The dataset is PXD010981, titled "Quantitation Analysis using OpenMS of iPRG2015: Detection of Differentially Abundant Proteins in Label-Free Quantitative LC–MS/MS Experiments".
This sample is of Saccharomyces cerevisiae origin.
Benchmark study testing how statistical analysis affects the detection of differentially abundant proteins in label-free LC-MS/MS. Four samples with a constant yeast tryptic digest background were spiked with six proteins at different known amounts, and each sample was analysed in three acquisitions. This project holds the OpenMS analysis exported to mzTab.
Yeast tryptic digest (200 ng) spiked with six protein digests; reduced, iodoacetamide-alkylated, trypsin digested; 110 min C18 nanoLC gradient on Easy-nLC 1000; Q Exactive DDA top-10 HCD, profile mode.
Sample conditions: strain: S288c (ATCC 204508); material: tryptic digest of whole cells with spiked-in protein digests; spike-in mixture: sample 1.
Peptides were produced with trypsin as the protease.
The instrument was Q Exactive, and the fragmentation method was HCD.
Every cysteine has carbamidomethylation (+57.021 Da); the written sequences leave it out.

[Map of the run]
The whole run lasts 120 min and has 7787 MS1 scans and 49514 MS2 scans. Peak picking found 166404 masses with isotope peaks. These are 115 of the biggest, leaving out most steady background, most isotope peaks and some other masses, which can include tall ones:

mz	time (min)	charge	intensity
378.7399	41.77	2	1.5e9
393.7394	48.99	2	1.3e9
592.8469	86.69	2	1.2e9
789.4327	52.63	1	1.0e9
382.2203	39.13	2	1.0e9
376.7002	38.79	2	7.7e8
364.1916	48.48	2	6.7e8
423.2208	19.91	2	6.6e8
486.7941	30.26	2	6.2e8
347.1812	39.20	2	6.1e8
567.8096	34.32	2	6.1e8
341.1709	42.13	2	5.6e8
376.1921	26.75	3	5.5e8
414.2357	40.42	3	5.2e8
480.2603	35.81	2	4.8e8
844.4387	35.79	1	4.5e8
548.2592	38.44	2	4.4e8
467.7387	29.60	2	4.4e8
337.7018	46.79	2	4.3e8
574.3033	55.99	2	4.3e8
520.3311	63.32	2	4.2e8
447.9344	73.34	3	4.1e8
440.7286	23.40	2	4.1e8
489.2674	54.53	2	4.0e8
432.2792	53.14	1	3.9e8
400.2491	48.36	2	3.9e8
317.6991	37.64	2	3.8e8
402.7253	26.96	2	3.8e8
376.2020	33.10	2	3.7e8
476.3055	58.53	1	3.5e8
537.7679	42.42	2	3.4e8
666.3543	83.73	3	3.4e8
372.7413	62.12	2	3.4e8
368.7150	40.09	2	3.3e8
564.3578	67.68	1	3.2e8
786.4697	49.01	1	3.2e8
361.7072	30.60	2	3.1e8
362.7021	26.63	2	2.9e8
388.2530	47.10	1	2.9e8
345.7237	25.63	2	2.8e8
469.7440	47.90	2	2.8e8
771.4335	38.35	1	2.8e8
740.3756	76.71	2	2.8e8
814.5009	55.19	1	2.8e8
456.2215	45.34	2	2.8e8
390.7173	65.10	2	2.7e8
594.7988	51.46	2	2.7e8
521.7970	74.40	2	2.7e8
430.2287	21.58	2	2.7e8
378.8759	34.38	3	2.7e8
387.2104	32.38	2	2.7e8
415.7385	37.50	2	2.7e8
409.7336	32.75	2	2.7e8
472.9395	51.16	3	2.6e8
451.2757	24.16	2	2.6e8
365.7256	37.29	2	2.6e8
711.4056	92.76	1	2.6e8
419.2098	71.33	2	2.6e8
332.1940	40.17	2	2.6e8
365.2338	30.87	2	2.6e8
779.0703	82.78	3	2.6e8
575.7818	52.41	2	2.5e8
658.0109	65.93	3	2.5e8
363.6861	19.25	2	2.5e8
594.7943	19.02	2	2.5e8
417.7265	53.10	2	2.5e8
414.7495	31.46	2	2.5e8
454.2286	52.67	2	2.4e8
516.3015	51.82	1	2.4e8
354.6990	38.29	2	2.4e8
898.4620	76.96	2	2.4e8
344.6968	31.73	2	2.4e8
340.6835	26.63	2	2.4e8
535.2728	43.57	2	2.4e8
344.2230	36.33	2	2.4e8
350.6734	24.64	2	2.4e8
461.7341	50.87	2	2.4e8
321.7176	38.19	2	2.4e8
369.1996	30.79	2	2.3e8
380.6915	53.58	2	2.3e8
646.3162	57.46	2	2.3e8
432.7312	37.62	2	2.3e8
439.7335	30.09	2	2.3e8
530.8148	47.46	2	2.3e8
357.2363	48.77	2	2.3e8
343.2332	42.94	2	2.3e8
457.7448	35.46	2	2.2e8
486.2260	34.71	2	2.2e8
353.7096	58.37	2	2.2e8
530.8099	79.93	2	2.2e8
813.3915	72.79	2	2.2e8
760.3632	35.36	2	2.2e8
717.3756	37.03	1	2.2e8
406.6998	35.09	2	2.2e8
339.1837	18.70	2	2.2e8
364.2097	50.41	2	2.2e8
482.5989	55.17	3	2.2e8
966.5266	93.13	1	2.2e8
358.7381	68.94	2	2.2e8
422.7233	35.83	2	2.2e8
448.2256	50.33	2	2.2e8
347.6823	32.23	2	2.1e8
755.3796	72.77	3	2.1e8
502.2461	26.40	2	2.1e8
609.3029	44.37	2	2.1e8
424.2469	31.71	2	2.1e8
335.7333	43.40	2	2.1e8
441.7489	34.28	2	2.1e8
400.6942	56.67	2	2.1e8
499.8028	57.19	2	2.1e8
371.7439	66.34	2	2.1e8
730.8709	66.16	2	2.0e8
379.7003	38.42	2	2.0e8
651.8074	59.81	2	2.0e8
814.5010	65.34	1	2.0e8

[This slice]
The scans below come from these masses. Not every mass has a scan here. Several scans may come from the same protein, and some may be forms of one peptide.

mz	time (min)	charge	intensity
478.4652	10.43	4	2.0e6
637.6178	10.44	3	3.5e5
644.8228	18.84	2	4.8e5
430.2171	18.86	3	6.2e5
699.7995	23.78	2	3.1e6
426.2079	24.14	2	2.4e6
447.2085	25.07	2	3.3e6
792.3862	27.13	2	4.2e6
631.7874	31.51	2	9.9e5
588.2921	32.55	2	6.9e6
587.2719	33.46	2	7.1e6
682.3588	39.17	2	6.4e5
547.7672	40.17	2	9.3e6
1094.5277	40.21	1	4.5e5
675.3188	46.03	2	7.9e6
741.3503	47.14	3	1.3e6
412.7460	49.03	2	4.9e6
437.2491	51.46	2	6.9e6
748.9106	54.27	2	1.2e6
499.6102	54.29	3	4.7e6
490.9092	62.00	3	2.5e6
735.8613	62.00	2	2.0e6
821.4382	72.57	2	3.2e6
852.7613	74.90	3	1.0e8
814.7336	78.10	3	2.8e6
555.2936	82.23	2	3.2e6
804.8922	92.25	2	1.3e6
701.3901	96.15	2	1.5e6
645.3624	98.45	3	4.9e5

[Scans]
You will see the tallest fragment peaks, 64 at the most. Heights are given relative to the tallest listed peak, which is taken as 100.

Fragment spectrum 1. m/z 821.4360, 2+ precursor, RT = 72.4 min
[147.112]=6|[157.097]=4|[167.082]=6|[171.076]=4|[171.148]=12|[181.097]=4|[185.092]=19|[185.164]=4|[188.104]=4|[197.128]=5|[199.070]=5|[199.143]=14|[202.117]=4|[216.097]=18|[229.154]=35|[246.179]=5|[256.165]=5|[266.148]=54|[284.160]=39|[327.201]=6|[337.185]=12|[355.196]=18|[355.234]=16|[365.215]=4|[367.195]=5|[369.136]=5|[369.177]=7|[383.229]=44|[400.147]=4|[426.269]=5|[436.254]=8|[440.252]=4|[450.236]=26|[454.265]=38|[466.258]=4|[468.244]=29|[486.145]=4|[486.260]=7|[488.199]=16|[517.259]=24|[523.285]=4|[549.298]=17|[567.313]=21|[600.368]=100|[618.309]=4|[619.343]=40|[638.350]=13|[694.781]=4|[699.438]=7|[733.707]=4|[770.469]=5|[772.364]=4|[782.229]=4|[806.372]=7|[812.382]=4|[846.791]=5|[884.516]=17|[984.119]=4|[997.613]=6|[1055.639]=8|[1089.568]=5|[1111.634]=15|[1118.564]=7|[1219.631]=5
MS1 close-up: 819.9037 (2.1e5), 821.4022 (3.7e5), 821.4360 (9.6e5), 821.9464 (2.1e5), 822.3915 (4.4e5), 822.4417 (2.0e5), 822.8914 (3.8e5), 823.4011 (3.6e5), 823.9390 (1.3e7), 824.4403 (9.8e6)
Fragment assignments: 147.112 (y1) | 246.179 (y2) | 600.368 (y6) | 699.438 (y7) | 770.469 (y8) | 884.516 (y9) | 997.613 (y10) | 1111.634 (y11) | 216.097 (b2) | 229.154 (y2-NH3) | 199.070 (b2-NH3) | 400.147 (b4-H2O) | 188.104 (a2) | 355.196 (int. VPGT) | 454.265 (int. PGTVV)
Top candidate: NTDSLNLNAVPGTVVK, probable, 90%

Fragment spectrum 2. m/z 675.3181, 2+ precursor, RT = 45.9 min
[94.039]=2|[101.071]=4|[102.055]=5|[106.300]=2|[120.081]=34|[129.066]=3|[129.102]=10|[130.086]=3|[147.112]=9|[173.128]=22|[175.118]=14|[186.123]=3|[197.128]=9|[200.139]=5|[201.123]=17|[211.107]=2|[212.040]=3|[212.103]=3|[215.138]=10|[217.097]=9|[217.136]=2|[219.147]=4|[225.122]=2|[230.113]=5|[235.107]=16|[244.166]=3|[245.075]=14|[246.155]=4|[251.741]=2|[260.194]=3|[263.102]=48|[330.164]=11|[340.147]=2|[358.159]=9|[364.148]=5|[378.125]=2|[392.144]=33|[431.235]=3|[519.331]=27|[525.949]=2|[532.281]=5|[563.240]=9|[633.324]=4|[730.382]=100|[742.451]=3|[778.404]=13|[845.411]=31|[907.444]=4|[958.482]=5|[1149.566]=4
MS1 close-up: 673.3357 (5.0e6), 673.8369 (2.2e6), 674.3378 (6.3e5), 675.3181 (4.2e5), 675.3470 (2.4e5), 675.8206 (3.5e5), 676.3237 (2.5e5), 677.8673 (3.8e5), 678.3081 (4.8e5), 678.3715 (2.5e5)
Fragment assignments: 175.118 (y1) | 431.235 (y3) | 532.281 (y4) | 633.324 (y5) | 730.382 (y6) | 845.411 (y7) | 263.102 (b2) | 392.144 (b3) | 235.107 (a2) | 364.148 (a3) | 212.103 (int. TQ-H2O) | 230.113 (int. TQ) | 245.075 (int. DE) | 340.147 (int. DEI-H2O) | 358.159 (int. DEI) | 101.071 (Imm-Q) | 102.055 (Imm-E) | 120.081 (Imm-F)
Top candidate: FDEIDPTTQQR, confident, 99%

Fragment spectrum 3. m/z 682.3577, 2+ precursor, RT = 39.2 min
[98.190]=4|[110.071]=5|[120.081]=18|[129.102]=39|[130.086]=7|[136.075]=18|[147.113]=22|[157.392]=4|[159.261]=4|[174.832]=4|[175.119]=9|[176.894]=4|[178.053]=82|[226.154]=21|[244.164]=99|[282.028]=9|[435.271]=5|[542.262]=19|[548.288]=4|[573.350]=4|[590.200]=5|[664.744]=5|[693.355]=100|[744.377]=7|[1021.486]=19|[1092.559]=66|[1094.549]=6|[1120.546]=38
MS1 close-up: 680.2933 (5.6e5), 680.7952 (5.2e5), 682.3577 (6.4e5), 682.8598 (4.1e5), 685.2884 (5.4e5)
Fragment assignments: 147.113 (y1) | 244.164 (y2) | 744.377 (b6) | 1021.486 (b9) | 1120.546 (b10) | 129.102 (y1-H2O) | 130.086 (y1-NH3) | 226.154 (y2-H2O) | 1092.559 (a10) | 136.075 (Imm-Y)
Top candidate: IRNTCVYGGVPK, probable, 90%

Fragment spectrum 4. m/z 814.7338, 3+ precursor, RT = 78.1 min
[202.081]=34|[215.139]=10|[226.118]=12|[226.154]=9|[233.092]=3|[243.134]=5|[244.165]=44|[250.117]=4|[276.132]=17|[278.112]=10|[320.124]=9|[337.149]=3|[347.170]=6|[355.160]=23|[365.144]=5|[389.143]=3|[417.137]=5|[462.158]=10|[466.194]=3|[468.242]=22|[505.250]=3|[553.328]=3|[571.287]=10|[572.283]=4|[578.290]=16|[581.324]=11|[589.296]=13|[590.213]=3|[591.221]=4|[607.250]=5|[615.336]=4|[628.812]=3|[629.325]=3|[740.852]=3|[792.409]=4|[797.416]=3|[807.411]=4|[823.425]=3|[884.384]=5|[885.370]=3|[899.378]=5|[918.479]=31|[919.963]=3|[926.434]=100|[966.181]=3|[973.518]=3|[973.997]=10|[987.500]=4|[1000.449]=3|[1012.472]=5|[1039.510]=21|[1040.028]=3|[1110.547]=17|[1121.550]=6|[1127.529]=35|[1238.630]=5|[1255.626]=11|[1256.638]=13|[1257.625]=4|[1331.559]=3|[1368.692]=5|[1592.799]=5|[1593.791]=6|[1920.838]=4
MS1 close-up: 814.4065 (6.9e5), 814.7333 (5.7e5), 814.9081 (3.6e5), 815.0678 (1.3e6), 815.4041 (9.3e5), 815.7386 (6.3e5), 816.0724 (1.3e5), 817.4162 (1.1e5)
Fragment assignments: 244.165 (y2) | 615.336 (y5) | 1127.529 (y9) | 1255.626 (y10) | 1368.692 (y11) | 918.479 (y15(2+)) | 1039.510 (y17(2+)) | 202.081 (b2) | 365.144 (b3) | 607.250 (b5) | 226.154 (y2-H2O) | 1012.472 (y8-H2O) | 1593.791 (y13-NH3) | 797.416 (y13-NH3(2+)) | 973.997 (y16-NH3(2+)) | 462.158 (b4-NH3) | 590.213 (b5-NH3) | 337.149 (a3) | 355.160 (int. PQE) | 468.242 (int. PQEL) | 581.324 (int. PQELI) | 1256.638 (y10+i)
Top candidate: SNYNQPQELIKPNWDEELPK, probable, 90%

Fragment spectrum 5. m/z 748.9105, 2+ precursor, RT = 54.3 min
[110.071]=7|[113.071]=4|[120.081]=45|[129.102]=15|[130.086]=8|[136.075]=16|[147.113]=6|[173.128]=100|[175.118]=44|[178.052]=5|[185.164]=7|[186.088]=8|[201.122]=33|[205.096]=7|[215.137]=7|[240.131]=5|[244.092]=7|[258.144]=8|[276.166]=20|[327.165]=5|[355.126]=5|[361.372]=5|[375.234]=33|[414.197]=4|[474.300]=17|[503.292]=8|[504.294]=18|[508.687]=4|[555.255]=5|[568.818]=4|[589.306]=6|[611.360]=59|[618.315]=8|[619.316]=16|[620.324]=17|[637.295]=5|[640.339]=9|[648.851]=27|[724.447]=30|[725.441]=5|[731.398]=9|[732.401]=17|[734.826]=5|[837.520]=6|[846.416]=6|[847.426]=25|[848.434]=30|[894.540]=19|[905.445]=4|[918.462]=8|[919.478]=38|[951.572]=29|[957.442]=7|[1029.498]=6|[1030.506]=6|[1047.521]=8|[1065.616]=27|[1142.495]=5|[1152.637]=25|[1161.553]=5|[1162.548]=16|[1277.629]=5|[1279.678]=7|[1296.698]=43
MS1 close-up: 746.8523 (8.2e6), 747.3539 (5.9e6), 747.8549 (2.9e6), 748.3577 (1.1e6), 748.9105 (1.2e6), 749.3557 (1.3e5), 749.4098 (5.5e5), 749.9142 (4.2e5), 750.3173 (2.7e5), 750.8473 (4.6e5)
Fragment assignments: 175.118 (y1) | 276.166 (y2) | 375.234 (y3) | 474.300 (y4) | 611.360 (y5) | 724.447 (y6) | 837.520 (y7) | 894.540 (y8) | 951.572 (y9) | 1065.616 (y10) | 1152.637 (y11) | 1296.698 (y13) | 648.851 (y13(2+)) | 201.122 (b2) | 258.144 (b3) | 1279.678 (y13-NH3) | 640.339 (y13-NH3(2+)) | 240.131 (b3-H2O) | 327.165 (b4-H2O) | 414.197 (b5-H2O) | 173.128 (a2) | 110.071 (Imm-H)
Top candidate: TVGSSNGGLIHVVTR, confident, 99%

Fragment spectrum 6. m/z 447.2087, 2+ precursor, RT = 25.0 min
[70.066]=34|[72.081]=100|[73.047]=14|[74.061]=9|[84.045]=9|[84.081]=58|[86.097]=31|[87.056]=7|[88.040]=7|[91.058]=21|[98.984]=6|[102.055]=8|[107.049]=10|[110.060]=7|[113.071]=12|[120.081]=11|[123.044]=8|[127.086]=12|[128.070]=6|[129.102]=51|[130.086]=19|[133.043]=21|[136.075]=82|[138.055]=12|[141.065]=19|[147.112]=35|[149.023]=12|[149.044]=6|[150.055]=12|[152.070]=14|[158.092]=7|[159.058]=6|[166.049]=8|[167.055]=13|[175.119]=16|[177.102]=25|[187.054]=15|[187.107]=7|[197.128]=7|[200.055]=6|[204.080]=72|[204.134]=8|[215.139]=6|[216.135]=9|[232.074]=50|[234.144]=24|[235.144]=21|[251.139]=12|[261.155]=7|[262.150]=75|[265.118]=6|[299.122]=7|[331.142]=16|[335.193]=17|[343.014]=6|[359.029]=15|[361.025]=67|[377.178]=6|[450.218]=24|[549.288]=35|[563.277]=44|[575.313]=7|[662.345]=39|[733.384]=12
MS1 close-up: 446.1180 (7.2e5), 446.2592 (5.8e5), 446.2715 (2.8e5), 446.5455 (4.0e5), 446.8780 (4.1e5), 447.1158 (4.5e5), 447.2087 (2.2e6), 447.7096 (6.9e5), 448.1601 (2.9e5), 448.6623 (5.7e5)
Fragment assignments: 175.119 (y1) | 262.150 (y2) | 377.178 (y3) | 563.277 (y5) | 662.345 (y6) | 733.384 (y7) | 232.074 (b2) | 331.142 (b3) | 158.092 (y1-NH3) | 133.043 (a1) | 204.080 (a2) | 72.081 (Imm-V) | 88.040 (Imm-D)
Top candidate: CAVSVDSR, confident, 99%

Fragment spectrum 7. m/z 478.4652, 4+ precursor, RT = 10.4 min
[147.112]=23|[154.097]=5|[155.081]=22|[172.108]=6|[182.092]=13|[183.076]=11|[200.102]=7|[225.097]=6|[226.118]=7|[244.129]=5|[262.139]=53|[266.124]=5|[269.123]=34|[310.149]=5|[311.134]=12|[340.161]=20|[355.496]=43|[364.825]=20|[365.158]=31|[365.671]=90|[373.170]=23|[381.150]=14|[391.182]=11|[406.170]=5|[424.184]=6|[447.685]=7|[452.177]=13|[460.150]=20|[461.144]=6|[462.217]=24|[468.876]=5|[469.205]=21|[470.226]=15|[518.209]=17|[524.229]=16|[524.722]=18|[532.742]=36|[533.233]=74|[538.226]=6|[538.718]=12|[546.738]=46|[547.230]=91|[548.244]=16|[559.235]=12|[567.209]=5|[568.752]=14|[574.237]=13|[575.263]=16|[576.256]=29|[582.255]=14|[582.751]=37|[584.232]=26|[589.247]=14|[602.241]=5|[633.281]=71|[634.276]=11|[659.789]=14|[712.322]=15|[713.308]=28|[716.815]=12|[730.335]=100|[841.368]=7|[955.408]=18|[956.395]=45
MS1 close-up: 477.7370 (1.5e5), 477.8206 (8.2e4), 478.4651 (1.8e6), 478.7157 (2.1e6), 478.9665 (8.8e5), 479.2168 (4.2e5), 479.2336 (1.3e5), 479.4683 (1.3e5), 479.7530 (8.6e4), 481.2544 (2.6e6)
Fragment assignments: 147.112 (y1) | 262.139 (y2) | 391.182 (y3) | 462.217 (y4) | 576.256 (y5) | 633.281 (y6) | 659.789 (y12(2+)) | 200.102 (b2) | 730.335 (b6) | 365.671 (b6(2+)) | 244.129 (y2-H2O) | 373.170 (y3-H2O) | 559.235 (y5-NH3) | 182.092 (b2-H2O) | 183.076 (b2-NH3) | 310.149 (b3-H2O) | 311.134 (b3-NH3) | 575.263 (b5-H2O) | 712.322 (b6-H2O) | 713.308 (b6-NH3) | 841.368 (b7-NH3) | 955.408 (b8-H2O) | 956.395 (b8-NH3) | 546.738 (b9-H2O(2+)) | 547.230 (b9-NH3(2+)) | 582.255 (b10-H2O(2+)) | 582.751 (b10-NH3(2+)) | 172.108 (a2) | 155.081 (int. PG) | 226.118 (int. APG) | 266.124 (int. QH) | 269.123 (int. PGN) | 340.161 (int. APGN) | 381.150 (int. HQD) | 469.205 (int. PGNAE) | 518.209 (int. HHQD) | 584.232 (int. PGNAED)
Top candidate: QAQQHHQDHAPGNAEDK, confident, 99%

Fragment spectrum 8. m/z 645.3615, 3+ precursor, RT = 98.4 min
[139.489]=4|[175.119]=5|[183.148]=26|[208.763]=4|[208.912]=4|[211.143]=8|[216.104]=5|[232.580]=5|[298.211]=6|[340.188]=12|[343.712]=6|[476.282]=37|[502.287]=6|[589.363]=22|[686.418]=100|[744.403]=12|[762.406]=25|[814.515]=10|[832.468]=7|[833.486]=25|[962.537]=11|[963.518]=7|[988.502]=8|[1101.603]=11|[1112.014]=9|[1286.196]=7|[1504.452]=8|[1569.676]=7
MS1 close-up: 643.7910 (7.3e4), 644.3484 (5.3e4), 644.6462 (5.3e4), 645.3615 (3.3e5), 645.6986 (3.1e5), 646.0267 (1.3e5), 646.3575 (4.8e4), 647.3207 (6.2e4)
Fragment assignments: 175.119 (y1) | 476.282 (y4) | 589.363 (y5) | 686.418 (y6) | 343.712 (y6(2+)) | 833.486 (y7) | 962.537 (y8) | 762.406 (b7) | 1101.603 (b10) | 744.403 (b7-H2O) | 183.148 (int. PL-CO) | 211.143 (int. PL) | 340.188 (int. PLE)
Top candidate: KLNGFTTPLEFPISTLR, probable, 90%

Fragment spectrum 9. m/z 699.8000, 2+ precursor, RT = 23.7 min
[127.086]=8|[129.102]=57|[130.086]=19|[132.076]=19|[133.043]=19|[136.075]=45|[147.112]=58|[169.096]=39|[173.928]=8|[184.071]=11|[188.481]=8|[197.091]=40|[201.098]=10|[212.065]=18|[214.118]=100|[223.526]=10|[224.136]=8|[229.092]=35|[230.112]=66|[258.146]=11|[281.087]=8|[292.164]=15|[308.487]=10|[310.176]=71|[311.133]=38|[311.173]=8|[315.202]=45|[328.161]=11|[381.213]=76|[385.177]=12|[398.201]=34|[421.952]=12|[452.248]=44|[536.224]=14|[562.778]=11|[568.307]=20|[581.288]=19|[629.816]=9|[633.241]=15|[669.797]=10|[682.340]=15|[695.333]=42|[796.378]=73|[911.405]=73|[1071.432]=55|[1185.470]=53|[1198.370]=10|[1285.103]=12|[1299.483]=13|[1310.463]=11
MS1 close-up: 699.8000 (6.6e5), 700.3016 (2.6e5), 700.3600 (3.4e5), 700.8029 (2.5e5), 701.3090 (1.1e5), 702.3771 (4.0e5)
Fragment assignments: 147.112 (y1) | 310.176 (y2) | 381.213 (y3) | 452.248 (y4) | 581.288 (y5) | 695.333 (y6) | 796.378 (y7) | 911.405 (y8) | 1071.432 (y9) | 536.224 (y9(2+)) | 1185.470 (y10) | 214.118 (b2) | 328.161 (b3) | 129.102 (y1-H2O) | 130.086 (y1-NH3) | 292.164 (y2-H2O) | 197.091 (b2-NH3) | 311.133 (b3-NH3) | 201.098 (int. NN-CO) | 229.092 (int. NN) | 133.043 (Imm-C(cam)) | 136.075 (Imm-Y)
Top candidate: VNNCDTNEAAYK, confident, 99%

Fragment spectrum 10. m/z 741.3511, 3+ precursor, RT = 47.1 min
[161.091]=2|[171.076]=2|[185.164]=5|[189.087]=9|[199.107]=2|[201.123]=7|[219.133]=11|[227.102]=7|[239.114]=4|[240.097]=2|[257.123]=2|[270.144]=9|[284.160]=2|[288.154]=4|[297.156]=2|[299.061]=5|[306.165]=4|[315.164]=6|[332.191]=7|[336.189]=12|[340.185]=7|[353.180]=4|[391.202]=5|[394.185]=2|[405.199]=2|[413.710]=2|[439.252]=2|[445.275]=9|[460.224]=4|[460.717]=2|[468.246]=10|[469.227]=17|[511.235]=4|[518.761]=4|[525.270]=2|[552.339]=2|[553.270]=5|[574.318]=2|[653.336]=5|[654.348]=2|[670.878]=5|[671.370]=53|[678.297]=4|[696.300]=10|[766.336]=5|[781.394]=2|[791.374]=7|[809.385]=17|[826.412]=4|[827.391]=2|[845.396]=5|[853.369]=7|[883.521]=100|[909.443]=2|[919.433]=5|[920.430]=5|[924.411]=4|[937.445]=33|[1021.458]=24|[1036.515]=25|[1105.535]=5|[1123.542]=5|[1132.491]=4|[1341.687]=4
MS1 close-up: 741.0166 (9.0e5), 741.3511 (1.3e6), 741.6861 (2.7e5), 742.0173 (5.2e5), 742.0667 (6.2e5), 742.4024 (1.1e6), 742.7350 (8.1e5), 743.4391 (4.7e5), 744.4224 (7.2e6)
Fragment assignments: 766.336 (y7) | 853.369 (y8) | 924.411 (y9) | 1021.458 (y10) | 511.235 (y10(2+)) | 845.396 (b9) | 1132.491 (y11-NH3) | 284.160 (b3-H2O) | 827.391 (b9-H2O)
Top candidate: TTVGESVNGVQQPASSQSDAMK isolated at M+1, possible, 60%

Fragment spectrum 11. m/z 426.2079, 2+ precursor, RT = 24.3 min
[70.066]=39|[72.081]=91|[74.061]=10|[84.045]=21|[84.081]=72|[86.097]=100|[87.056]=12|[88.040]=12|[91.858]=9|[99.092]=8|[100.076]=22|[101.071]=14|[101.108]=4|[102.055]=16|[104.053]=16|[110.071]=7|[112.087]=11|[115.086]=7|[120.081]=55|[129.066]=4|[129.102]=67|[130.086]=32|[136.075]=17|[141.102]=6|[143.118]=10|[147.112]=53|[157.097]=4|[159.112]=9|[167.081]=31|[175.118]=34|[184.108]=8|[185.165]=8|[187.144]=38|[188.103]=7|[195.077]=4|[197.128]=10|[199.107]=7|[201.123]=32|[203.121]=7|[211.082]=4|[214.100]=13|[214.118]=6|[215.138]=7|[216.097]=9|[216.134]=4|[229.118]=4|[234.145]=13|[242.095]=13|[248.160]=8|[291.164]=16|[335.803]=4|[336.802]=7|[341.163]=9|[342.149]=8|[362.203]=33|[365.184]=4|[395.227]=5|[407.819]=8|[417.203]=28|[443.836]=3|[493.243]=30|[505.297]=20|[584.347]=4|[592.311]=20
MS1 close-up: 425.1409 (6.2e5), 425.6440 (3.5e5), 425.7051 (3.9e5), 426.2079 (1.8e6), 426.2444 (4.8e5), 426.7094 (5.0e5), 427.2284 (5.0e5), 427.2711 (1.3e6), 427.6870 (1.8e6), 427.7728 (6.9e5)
Fragment assignments: 147.112 (y1) | 234.145 (y2) | 291.164 (y3) | 362.203 (y4) | 493.243 (y5) | 592.311 (y6) | 129.102 (y1-H2O) | 130.086 (y1-NH3) | 216.134 (y2-H2O) | 242.095 (b2-H2O) | 341.163 (b3-H2O) | 342.149 (b3-NH3) | 101.071 (a1) | 417.203 (precursor-H2O(2+)) | 216.097 (int. AGS) | 72.081 (Imm-V) | 84.045 (Imm-Q-NH3) | 84.081 (Imm-K-NH3) | 101.108 (Imm-K) | 104.053 (Imm-M)
Top candidate: QMVMAGSK, confident, 99%

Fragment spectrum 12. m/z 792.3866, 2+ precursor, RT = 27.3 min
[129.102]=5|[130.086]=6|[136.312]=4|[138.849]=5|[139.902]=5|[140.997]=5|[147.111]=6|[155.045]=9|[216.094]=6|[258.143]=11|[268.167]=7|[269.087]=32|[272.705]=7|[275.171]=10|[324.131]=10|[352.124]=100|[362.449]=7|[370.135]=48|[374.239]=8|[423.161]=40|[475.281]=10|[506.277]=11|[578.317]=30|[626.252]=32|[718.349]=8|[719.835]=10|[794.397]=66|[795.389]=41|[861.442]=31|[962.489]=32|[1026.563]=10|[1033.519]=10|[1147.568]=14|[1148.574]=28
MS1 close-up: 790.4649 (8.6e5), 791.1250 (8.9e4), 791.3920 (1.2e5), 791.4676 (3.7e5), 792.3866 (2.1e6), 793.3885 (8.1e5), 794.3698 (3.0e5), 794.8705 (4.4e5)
Fragment assignments: -
Top candidate: no confident match

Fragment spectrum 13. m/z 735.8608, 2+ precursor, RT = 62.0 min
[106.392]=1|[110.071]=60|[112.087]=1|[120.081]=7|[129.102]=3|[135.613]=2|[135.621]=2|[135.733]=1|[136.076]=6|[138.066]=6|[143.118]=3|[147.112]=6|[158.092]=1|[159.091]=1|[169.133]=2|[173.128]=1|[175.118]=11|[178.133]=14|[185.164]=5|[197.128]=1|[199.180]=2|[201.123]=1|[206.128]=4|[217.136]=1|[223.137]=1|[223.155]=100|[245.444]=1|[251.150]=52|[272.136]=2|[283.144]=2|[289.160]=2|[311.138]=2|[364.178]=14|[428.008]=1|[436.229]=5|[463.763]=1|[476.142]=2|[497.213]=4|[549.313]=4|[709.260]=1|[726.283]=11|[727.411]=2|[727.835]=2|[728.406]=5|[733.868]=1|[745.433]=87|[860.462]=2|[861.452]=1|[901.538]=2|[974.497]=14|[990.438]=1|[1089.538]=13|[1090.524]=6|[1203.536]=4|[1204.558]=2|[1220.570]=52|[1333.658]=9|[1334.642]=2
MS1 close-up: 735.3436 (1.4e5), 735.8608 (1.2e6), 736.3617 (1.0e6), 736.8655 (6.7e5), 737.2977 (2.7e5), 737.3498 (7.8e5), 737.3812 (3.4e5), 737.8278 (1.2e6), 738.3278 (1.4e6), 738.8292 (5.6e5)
Fragment assignments: 175.118 (y1) | 289.160 (y2) | 436.229 (y3) | 549.313 (y4) | 745.433 (y6) | 860.462 (y7) | 974.497 (y8) | 1089.538 (y9) | 1220.570 (y10) | 1333.658 (y11) | 251.150 (b2) | 497.213 (b4) | 726.283 (b6) | 158.092 (y1-NH3) | 272.136 (y2-NH3) | 728.406 (y6-NH3) | 1203.536 (y10-NH3) | 364.178 (b3-H2O) | 709.260 (b6-NH3) | 223.155 (a2) | 169.133 (int. PV-CO) | 197.128 (int. PV) | 476.142 (int. MDND) | 110.071 (Imm-H) | 112.087 (Imm-R-NH3) | 120.081 (Imm-F)
Top candidate: HIMDNDPVLFNR, confident, 99%

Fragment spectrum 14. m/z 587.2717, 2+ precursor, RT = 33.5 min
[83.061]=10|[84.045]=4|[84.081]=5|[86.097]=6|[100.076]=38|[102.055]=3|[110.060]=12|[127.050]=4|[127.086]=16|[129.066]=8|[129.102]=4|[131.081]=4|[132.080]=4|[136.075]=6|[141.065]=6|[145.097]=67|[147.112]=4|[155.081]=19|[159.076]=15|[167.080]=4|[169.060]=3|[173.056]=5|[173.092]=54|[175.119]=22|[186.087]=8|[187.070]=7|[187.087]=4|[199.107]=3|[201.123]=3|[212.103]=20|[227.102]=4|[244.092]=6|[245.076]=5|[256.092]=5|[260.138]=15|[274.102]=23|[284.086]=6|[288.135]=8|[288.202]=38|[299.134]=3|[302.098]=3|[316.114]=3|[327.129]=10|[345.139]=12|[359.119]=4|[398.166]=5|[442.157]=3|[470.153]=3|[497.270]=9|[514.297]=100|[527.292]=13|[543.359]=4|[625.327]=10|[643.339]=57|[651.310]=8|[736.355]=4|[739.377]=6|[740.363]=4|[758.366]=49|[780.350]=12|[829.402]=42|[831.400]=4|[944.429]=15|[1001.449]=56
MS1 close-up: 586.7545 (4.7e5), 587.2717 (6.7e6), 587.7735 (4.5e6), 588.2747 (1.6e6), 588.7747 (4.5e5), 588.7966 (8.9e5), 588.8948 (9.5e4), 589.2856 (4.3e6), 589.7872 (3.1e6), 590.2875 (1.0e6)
Fragment assignments: 175.119 (y1) | 288.202 (y2) | 514.297 (y4) | 643.339 (y5) | 758.366 (y6) | 829.402 (y7) | 944.429 (y8) | 1001.449 (y9) | 173.092 (b2) | 345.139 (b4) | 497.270 (y4-NH3) | 625.327 (y5-H2O) | 155.081 (b2-H2O) | 212.103 (b3-H2O) | 327.129 (b4-H2O) | 398.166 (b5-H2O) | 145.097 (a2) | 131.081 (int. TG-CO) | 141.065 (int. TG-H2O) | 159.076 (int. TG) | 173.056 (int. GD) | 187.070 (int. DA) | 199.107 (int. EP-CO) | 227.102 (int. EP) | 244.092 (int. GDA) | 245.076 (int. DE) | 256.092 (int. TGD-H2O) | 274.102 (int. TGD) | 302.098 (int. DAD) | 316.114 (int. ADE) | 359.119 (int. GDAD) | 84.045 (Imm-E-H2O) | 86.097 (Imm-L/I) | 102.055 (Imm-E)
Top candidate: ATGDADEPELR, confident, 99%

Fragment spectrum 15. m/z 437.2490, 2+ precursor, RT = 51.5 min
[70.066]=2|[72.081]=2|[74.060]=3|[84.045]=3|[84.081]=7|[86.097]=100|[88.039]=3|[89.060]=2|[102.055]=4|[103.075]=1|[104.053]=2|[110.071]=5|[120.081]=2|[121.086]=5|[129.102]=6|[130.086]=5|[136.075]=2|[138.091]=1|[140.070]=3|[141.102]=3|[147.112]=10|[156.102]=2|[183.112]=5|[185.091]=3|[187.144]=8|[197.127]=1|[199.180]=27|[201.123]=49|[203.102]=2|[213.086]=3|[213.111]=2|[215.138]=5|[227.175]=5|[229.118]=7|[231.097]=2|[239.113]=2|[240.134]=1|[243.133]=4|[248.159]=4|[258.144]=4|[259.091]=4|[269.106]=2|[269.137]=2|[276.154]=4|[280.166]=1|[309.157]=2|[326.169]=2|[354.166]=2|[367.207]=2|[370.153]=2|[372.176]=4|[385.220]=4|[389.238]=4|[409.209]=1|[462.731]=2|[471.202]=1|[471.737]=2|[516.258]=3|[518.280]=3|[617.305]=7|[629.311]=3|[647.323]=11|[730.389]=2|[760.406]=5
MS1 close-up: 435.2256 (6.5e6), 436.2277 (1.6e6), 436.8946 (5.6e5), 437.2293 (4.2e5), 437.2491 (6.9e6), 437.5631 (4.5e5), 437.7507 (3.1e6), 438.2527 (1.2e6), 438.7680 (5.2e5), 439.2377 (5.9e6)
Fragment assignments: 147.112 (y1) | 276.154 (y2) | 389.238 (y3) | 518.280 (y4) | 647.323 (y5) | 760.406 (y6) | 227.175 (b2) | 129.102 (y1-H2O) | 130.086 (y1-NH3) | 258.144 (y2-H2O) | 629.311 (y5-H2O) | 199.180 (a2) | 215.138 (int. LE-CO) | 231.097 (int. EE-CO) | 243.133 (int. LE) | 259.091 (int. EE) | 354.166 (int. LEE-H2O) | 372.176 (int. LEE) | 84.045 (Imm-E-H2O) | 84.081 (Imm-K-NH3) | 86.097 (Imm-L/I) | 102.055 (Imm-E)
Top candidate: LLEELEK, possible, 50%; or ILEELEK, possible, 50%
The sequence fits with Ile and with Leu.

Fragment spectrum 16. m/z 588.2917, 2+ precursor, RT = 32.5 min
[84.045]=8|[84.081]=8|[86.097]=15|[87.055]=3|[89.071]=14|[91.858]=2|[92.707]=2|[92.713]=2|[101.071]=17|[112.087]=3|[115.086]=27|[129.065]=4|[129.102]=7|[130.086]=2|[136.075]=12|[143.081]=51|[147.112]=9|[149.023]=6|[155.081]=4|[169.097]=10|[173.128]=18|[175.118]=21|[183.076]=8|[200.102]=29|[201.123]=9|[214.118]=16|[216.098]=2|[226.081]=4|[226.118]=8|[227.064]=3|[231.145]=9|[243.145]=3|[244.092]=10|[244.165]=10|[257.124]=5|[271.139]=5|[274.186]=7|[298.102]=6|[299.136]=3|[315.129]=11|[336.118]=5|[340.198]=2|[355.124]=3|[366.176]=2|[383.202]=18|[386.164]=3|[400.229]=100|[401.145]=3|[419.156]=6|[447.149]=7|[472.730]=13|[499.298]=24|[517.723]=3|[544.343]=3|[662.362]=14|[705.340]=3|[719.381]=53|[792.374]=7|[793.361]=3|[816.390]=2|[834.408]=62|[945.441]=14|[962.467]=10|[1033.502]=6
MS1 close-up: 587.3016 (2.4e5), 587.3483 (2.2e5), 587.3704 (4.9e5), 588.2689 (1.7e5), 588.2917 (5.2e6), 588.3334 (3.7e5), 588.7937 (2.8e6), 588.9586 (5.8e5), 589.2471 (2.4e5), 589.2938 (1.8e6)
Fragment assignments: 175.118 (y1) | 400.229 (y3) | 499.298 (y4) | 662.362 (y5) | 719.381 (y6) | 834.408 (y7) | 962.467 (y8) | 1033.502 (y9) | 143.081 (b2) | 214.118 (b3) | 383.202 (y3-NH3) | 816.390 (y7-H2O) | 945.441 (y8-NH3) | 472.730 (y8-H2O(2+)) | 115.086 (a2) | 200.102 (int. AQ) | 216.098 (int. QD-CO) | 226.118 (int. PQ) | 244.092 (int. QD) | 271.139 (int. AAQ) | 315.129 (int. AQD) | 336.118 (int. DGY) | 386.164 (int. AAQD) | 84.045 (Imm-Q-NH3) | 101.071 (Imm-Q) | 112.087 (Imm-R-NH3) | 136.075 (Imm-Y)
Top candidate: AAAQDGYVPQR, confident, 99%

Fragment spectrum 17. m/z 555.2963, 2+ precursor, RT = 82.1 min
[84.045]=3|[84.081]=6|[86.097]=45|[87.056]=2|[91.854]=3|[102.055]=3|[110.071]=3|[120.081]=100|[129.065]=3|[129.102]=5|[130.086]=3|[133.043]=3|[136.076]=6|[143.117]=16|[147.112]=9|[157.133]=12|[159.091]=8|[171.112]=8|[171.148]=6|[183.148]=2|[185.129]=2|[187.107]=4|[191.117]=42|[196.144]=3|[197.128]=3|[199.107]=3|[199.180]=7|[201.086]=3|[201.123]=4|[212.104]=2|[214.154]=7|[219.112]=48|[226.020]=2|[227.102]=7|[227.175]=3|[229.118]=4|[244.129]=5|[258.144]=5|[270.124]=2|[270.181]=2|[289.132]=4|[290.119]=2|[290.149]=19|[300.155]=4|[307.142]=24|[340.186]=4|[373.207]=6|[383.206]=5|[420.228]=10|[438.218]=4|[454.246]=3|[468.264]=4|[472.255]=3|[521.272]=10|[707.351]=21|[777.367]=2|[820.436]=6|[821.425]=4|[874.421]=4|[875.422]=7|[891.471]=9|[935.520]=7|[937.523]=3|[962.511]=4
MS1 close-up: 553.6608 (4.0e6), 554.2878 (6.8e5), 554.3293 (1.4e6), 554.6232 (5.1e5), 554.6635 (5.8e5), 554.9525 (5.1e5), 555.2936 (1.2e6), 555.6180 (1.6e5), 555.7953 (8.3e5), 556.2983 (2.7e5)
Fragment assignments: 147.112 (y1) | 307.142 (y2) | 420.228 (y3) | 521.272 (y4) | 707.351 (y5) | 820.436 (y6) | 891.471 (y7) | 962.511 (y8) | 219.112 (b2) | 290.149 (b3) | 129.102 (y1-H2O) | 130.086 (y1-NH3) | 289.132 (y2-H2O) | 290.119 (y2-NH3) | 191.117 (a2) | 157.133 (int. AI-CO) | 185.129 (int. AI) | 472.255 (int. AIWT) | 84.081 (Imm-K-NH3) | 86.097 (Imm-L/I) | 120.081 (Imm-F) | 133.043 (Imm-C(cam)) | 159.091 (Imm-W)
Top candidate: FAAIWTLCK, probable, 90%

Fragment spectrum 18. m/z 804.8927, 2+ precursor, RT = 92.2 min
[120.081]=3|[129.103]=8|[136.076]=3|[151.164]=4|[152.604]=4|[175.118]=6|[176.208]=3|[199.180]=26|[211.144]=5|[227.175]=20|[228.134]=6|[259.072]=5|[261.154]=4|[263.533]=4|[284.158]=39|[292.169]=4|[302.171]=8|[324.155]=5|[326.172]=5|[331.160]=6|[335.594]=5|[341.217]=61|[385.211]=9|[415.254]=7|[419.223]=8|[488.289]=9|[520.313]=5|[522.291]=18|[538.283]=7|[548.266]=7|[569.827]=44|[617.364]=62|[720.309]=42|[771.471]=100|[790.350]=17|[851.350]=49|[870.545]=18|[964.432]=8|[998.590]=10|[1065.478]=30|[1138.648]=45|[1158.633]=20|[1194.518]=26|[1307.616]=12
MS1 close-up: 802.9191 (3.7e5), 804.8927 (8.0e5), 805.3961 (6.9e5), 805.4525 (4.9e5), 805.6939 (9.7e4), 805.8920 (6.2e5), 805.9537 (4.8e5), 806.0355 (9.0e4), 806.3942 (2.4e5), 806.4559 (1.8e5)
Fragment assignments: 261.154 (y2) | 419.223 (y4) | 548.266 (y5) | 720.309 (y7) | 851.350 (y8) | 964.432 (y9) | 1065.478 (y10) | 1194.518 (y11) | 1307.616 (y12) | 302.171 (b3) | 415.254 (b4) | 129.103 (y1-H2O) | 331.160 (y3-NH3) | 284.158 (b3-H2O)
Top candidate: STILETLMGDEASNK, confident, 99%

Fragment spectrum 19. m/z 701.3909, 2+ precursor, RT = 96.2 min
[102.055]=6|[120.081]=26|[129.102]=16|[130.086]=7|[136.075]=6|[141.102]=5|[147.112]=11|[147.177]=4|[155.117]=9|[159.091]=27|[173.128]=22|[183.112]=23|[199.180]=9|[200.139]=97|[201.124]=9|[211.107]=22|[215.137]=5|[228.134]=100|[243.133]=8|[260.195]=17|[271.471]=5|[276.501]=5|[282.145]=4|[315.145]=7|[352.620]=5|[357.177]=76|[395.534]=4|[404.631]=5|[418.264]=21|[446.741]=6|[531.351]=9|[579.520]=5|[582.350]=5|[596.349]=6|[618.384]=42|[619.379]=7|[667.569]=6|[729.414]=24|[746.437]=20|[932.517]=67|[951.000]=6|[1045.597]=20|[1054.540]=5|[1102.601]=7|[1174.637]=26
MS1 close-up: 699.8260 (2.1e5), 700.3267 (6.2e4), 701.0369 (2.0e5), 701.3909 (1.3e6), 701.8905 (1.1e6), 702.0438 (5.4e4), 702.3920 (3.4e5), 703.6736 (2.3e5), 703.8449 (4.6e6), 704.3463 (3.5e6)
Fragment assignments: 147.112 (y1) | 260.195 (y2) | 418.264 (y4) | 531.351 (y5) | 618.384 (y6) | 746.437 (y7) | 932.517 (y8) | 1045.597 (y9) | 1174.637 (y10) | 228.134 (b2) | 357.177 (b3) | 129.102 (y1-H2O) | 130.086 (y1-NH3) | 729.414 (y7-NH3) | 211.107 (b2-NH3) | 200.139 (a2) | 173.128 (int. SL-CO) | 183.112 (int. SL-H2O) | 201.124 (int. SL) | 215.137 (int. TL) | 243.133 (int. LE) | 315.145 (int. WQ) | 102.055 (Imm-E) | 159.091 (Imm-W)
Top candidate: NLEIWQSLGTLK, confident, 99%

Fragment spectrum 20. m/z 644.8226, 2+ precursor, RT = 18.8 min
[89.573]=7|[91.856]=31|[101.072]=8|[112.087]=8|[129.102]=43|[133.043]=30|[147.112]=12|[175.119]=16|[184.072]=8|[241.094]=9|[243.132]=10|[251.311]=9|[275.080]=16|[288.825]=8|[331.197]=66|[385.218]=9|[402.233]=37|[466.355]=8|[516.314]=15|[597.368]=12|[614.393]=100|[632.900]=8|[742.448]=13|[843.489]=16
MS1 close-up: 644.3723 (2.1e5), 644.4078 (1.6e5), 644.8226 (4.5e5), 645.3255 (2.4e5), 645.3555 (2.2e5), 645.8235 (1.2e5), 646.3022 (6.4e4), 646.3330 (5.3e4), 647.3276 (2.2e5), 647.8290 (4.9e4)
Fragment assignments: 147.112 (y1) | 614.393 (y5) | 742.448 (y6) | 843.489 (y7) | 275.080 (b3) | 129.102 (y1-H2O) | 597.368 (y5-NH3) | 112.087 (Imm-R-NH3) | 133.043 (Imm-C(cam))
Top candidate: GGCGNTQPTIRK, probable, 90%

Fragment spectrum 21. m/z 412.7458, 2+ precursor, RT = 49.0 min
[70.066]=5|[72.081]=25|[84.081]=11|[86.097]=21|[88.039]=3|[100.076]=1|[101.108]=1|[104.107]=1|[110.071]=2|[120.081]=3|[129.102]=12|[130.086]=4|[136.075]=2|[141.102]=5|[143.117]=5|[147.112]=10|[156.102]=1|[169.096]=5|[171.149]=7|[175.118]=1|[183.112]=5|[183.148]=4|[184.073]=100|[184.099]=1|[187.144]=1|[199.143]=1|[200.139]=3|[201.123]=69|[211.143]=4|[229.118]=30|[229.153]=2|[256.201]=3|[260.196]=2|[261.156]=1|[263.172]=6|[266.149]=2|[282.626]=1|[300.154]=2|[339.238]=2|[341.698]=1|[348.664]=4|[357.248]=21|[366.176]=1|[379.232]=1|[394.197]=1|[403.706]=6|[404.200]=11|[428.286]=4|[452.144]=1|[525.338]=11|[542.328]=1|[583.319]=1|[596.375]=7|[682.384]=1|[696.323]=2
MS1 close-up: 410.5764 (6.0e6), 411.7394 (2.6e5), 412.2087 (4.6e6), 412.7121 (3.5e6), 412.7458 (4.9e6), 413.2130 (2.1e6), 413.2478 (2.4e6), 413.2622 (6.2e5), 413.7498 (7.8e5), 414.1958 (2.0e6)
Fragment assignments: 147.112 (y1) | 260.196 (y2) | 357.248 (y3) | 428.286 (y4) | 525.338 (y5) | 263.172 (y5(2+)) | 596.375 (y6) | 229.118 (b2) | 300.154 (b3) | 129.102 (y1-H2O) | 130.086 (y1-NH3) | 339.238 (y3-H2O) | 88.039 (a1) | 201.123 (a2) | 141.102 (int. AP-CO) | 169.096 (int. AP) | 183.148 (int. PL-CO) | 211.143 (int. PL) | 266.149 (int. PAP) | 379.232 (int. PAPL) | 70.066 (Imm-P) | 84.081 (Imm-K-NH3) | 86.097 (Imm-L/I) | 101.108 (Imm-K)
Top candidate: DLAPAPLK, confident, 99%

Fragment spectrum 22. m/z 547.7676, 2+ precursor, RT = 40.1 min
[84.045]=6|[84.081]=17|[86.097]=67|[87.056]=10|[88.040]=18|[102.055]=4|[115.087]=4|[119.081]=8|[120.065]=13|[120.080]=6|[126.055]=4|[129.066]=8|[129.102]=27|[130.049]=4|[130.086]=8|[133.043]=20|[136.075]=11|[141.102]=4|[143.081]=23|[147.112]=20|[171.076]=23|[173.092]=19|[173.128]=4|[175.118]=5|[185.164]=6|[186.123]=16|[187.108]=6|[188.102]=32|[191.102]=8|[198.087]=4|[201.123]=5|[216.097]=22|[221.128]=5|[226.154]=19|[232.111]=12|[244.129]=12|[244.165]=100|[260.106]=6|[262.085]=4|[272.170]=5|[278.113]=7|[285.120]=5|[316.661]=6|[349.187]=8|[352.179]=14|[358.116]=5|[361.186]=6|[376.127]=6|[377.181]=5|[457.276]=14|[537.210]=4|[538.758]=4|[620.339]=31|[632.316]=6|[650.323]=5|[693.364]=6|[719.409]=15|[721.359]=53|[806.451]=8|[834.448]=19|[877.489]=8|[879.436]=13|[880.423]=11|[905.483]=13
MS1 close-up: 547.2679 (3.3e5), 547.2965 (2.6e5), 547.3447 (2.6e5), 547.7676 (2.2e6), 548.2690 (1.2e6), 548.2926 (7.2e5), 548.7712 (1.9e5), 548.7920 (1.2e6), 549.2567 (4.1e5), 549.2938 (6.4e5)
Fragment assignments: 147.112 (y1) | 244.165 (y2) | 457.276 (y5) | 620.339 (y6) | 719.409 (y7) | 879.436 (y8) | 216.097 (b2) | 376.127 (b3) | 129.102 (y1-H2O) | 130.086 (y1-NH3) | 226.154 (y2-H2O) | 198.087 (b2-H2O) | 358.116 (b3-H2O) | 87.056 (a1) | 188.102 (a2) | 538.758 (precursor-H2O(2+)) | 278.113 (int. YGG) | 377.181 (int. VYGG) | 84.081 (Imm-K-NH3) | 133.043 (Imm-C(cam)) | 136.075 (Imm-Y)
Top candidate: NTCVYGGVPK, confident, 99%

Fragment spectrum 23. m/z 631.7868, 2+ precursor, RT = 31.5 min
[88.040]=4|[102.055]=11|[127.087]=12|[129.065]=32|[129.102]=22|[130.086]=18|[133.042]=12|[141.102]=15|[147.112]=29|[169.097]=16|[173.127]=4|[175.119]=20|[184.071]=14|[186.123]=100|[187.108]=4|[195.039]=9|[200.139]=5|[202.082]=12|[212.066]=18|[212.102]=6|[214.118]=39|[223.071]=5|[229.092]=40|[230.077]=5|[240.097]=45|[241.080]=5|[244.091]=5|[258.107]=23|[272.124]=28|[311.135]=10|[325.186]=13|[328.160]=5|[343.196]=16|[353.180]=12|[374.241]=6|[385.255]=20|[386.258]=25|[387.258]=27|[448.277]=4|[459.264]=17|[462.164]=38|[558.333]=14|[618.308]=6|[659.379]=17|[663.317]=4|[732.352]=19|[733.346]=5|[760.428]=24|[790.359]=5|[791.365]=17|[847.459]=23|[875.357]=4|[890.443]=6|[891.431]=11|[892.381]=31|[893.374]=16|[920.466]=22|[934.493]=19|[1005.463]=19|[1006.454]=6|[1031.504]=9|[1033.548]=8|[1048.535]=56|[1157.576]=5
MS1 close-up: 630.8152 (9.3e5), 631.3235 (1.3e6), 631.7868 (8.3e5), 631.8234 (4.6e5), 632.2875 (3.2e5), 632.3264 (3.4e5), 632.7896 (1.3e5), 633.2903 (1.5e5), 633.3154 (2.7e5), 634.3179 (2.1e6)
Fragment assignments: 147.112 (y1) | 374.241 (y3) | 618.308 (y5) | 732.352 (y6) | 892.381 (y7) | 1005.463 (y8) | 258.107 (b2) | 129.102 (y1-H2O) | 130.086 (y1-NH3) | 875.357 (y7-NH3) | 240.097 (b2-H2O) | 241.080 (b2-NH3) | 353.180 (b3-H2O) | 102.055 (a1) | 343.196 (a3) | 88.040 (Imm-D) | 133.042 (Imm-C(cam))
Top candidate: EQICNDENIK, confident, 99%

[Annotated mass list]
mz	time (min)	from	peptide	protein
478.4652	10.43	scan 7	QAQQHHQDHAPGNAEDK	DST1
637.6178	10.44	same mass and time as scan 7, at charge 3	QAQQHHQDHAPGNAEDK	DST1
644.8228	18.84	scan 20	GGCGNTQPTIRK	RPO21
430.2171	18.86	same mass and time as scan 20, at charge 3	GGCGNTQPTIRK	RPO21
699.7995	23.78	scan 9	VNNCDTNEAAYK	DST1
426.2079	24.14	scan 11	QMVMAGSK	RPO21
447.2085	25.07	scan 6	CAVSVDSR	NOB1
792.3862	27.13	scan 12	unknown	-
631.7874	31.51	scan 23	EQICNDENIK	NOB1
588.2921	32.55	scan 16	AAAQDGYVPQR	SPT5
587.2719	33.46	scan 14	ATGDADEPELR	RPO21
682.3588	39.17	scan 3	IRNTCVYGGVPK	DBP2
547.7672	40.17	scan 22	NTCVYGGVPK	DBP2
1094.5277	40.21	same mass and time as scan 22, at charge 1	NTCVYGGVPK	DBP2
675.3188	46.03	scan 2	FDEIDPTTQQR	SPT5
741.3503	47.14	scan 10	TTVGESVNGVQQPASSQSDAMK isolated at M+1 (uncertain)	DST1, if the peptide is right
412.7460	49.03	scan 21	DLAPAPLK	DST1
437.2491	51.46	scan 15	LLEELEK (I or L uncertain)	MMS2 (or a close relative)
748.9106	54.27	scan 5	TVGSSNGGLIHVVTR	RPO21
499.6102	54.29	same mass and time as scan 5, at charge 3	TVGSSNGGLIHVVTR	RPO21
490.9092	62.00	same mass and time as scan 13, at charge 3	HIMDNDPVLFNR	RPO21
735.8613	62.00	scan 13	HIMDNDPVLFNR	RPO21
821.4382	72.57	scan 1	NTDSLNLNAVPGTVVK	FKH1
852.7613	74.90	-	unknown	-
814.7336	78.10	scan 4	SNYNQPQELIKPNWDEELPK	DBP2
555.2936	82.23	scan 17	FAAIWTLCK	RPO21
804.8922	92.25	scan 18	STILETLMGDEASNK	FCF2
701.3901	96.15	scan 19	NLEIWQSLGTLK	NOB1
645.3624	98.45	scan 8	KLNGFTTPLEFPISTLR	SPT5

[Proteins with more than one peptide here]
- Scans 2, 8 and 16: 3 peptides of Transcription elongation factor SPT5 (SPT5, P27692). These scans cover residues 266-276, 425-435 and 565-581 of its 1063 residues.
- Scans 3, 4 and 22: 3 peptides of ATP-dependent RNA helicase DBP2 (DBP2, P24783). These scans cover residues 50-69 and 215-226 of its 546 residues.
- Scans 5, 11, 13, 14, 17 and 20: 6 peptides of DNA-directed RNA polymerase II subunit RPB1 (RPO21, P04050). These scans cover residues 135-143, 165-176, 190-200, 435-446, 621-635 and 745-752 of its 1733 residues.
- Scans 6, 19 and 23: 3 peptides of 20S-pre-rRNA D-site endonuclease NOB1 (NOB1, Q08444). These scans cover residues 52-63, 196-205 and 335-342 of its 459 residues.
- Scans 7, 9 and 21: 3 peptides of Transcription elongation factor S-II (DST1, P07273). These scans cover residues 84-100, 185-196 and 235-242 of its 309 residues. Scan 10 may belong here too.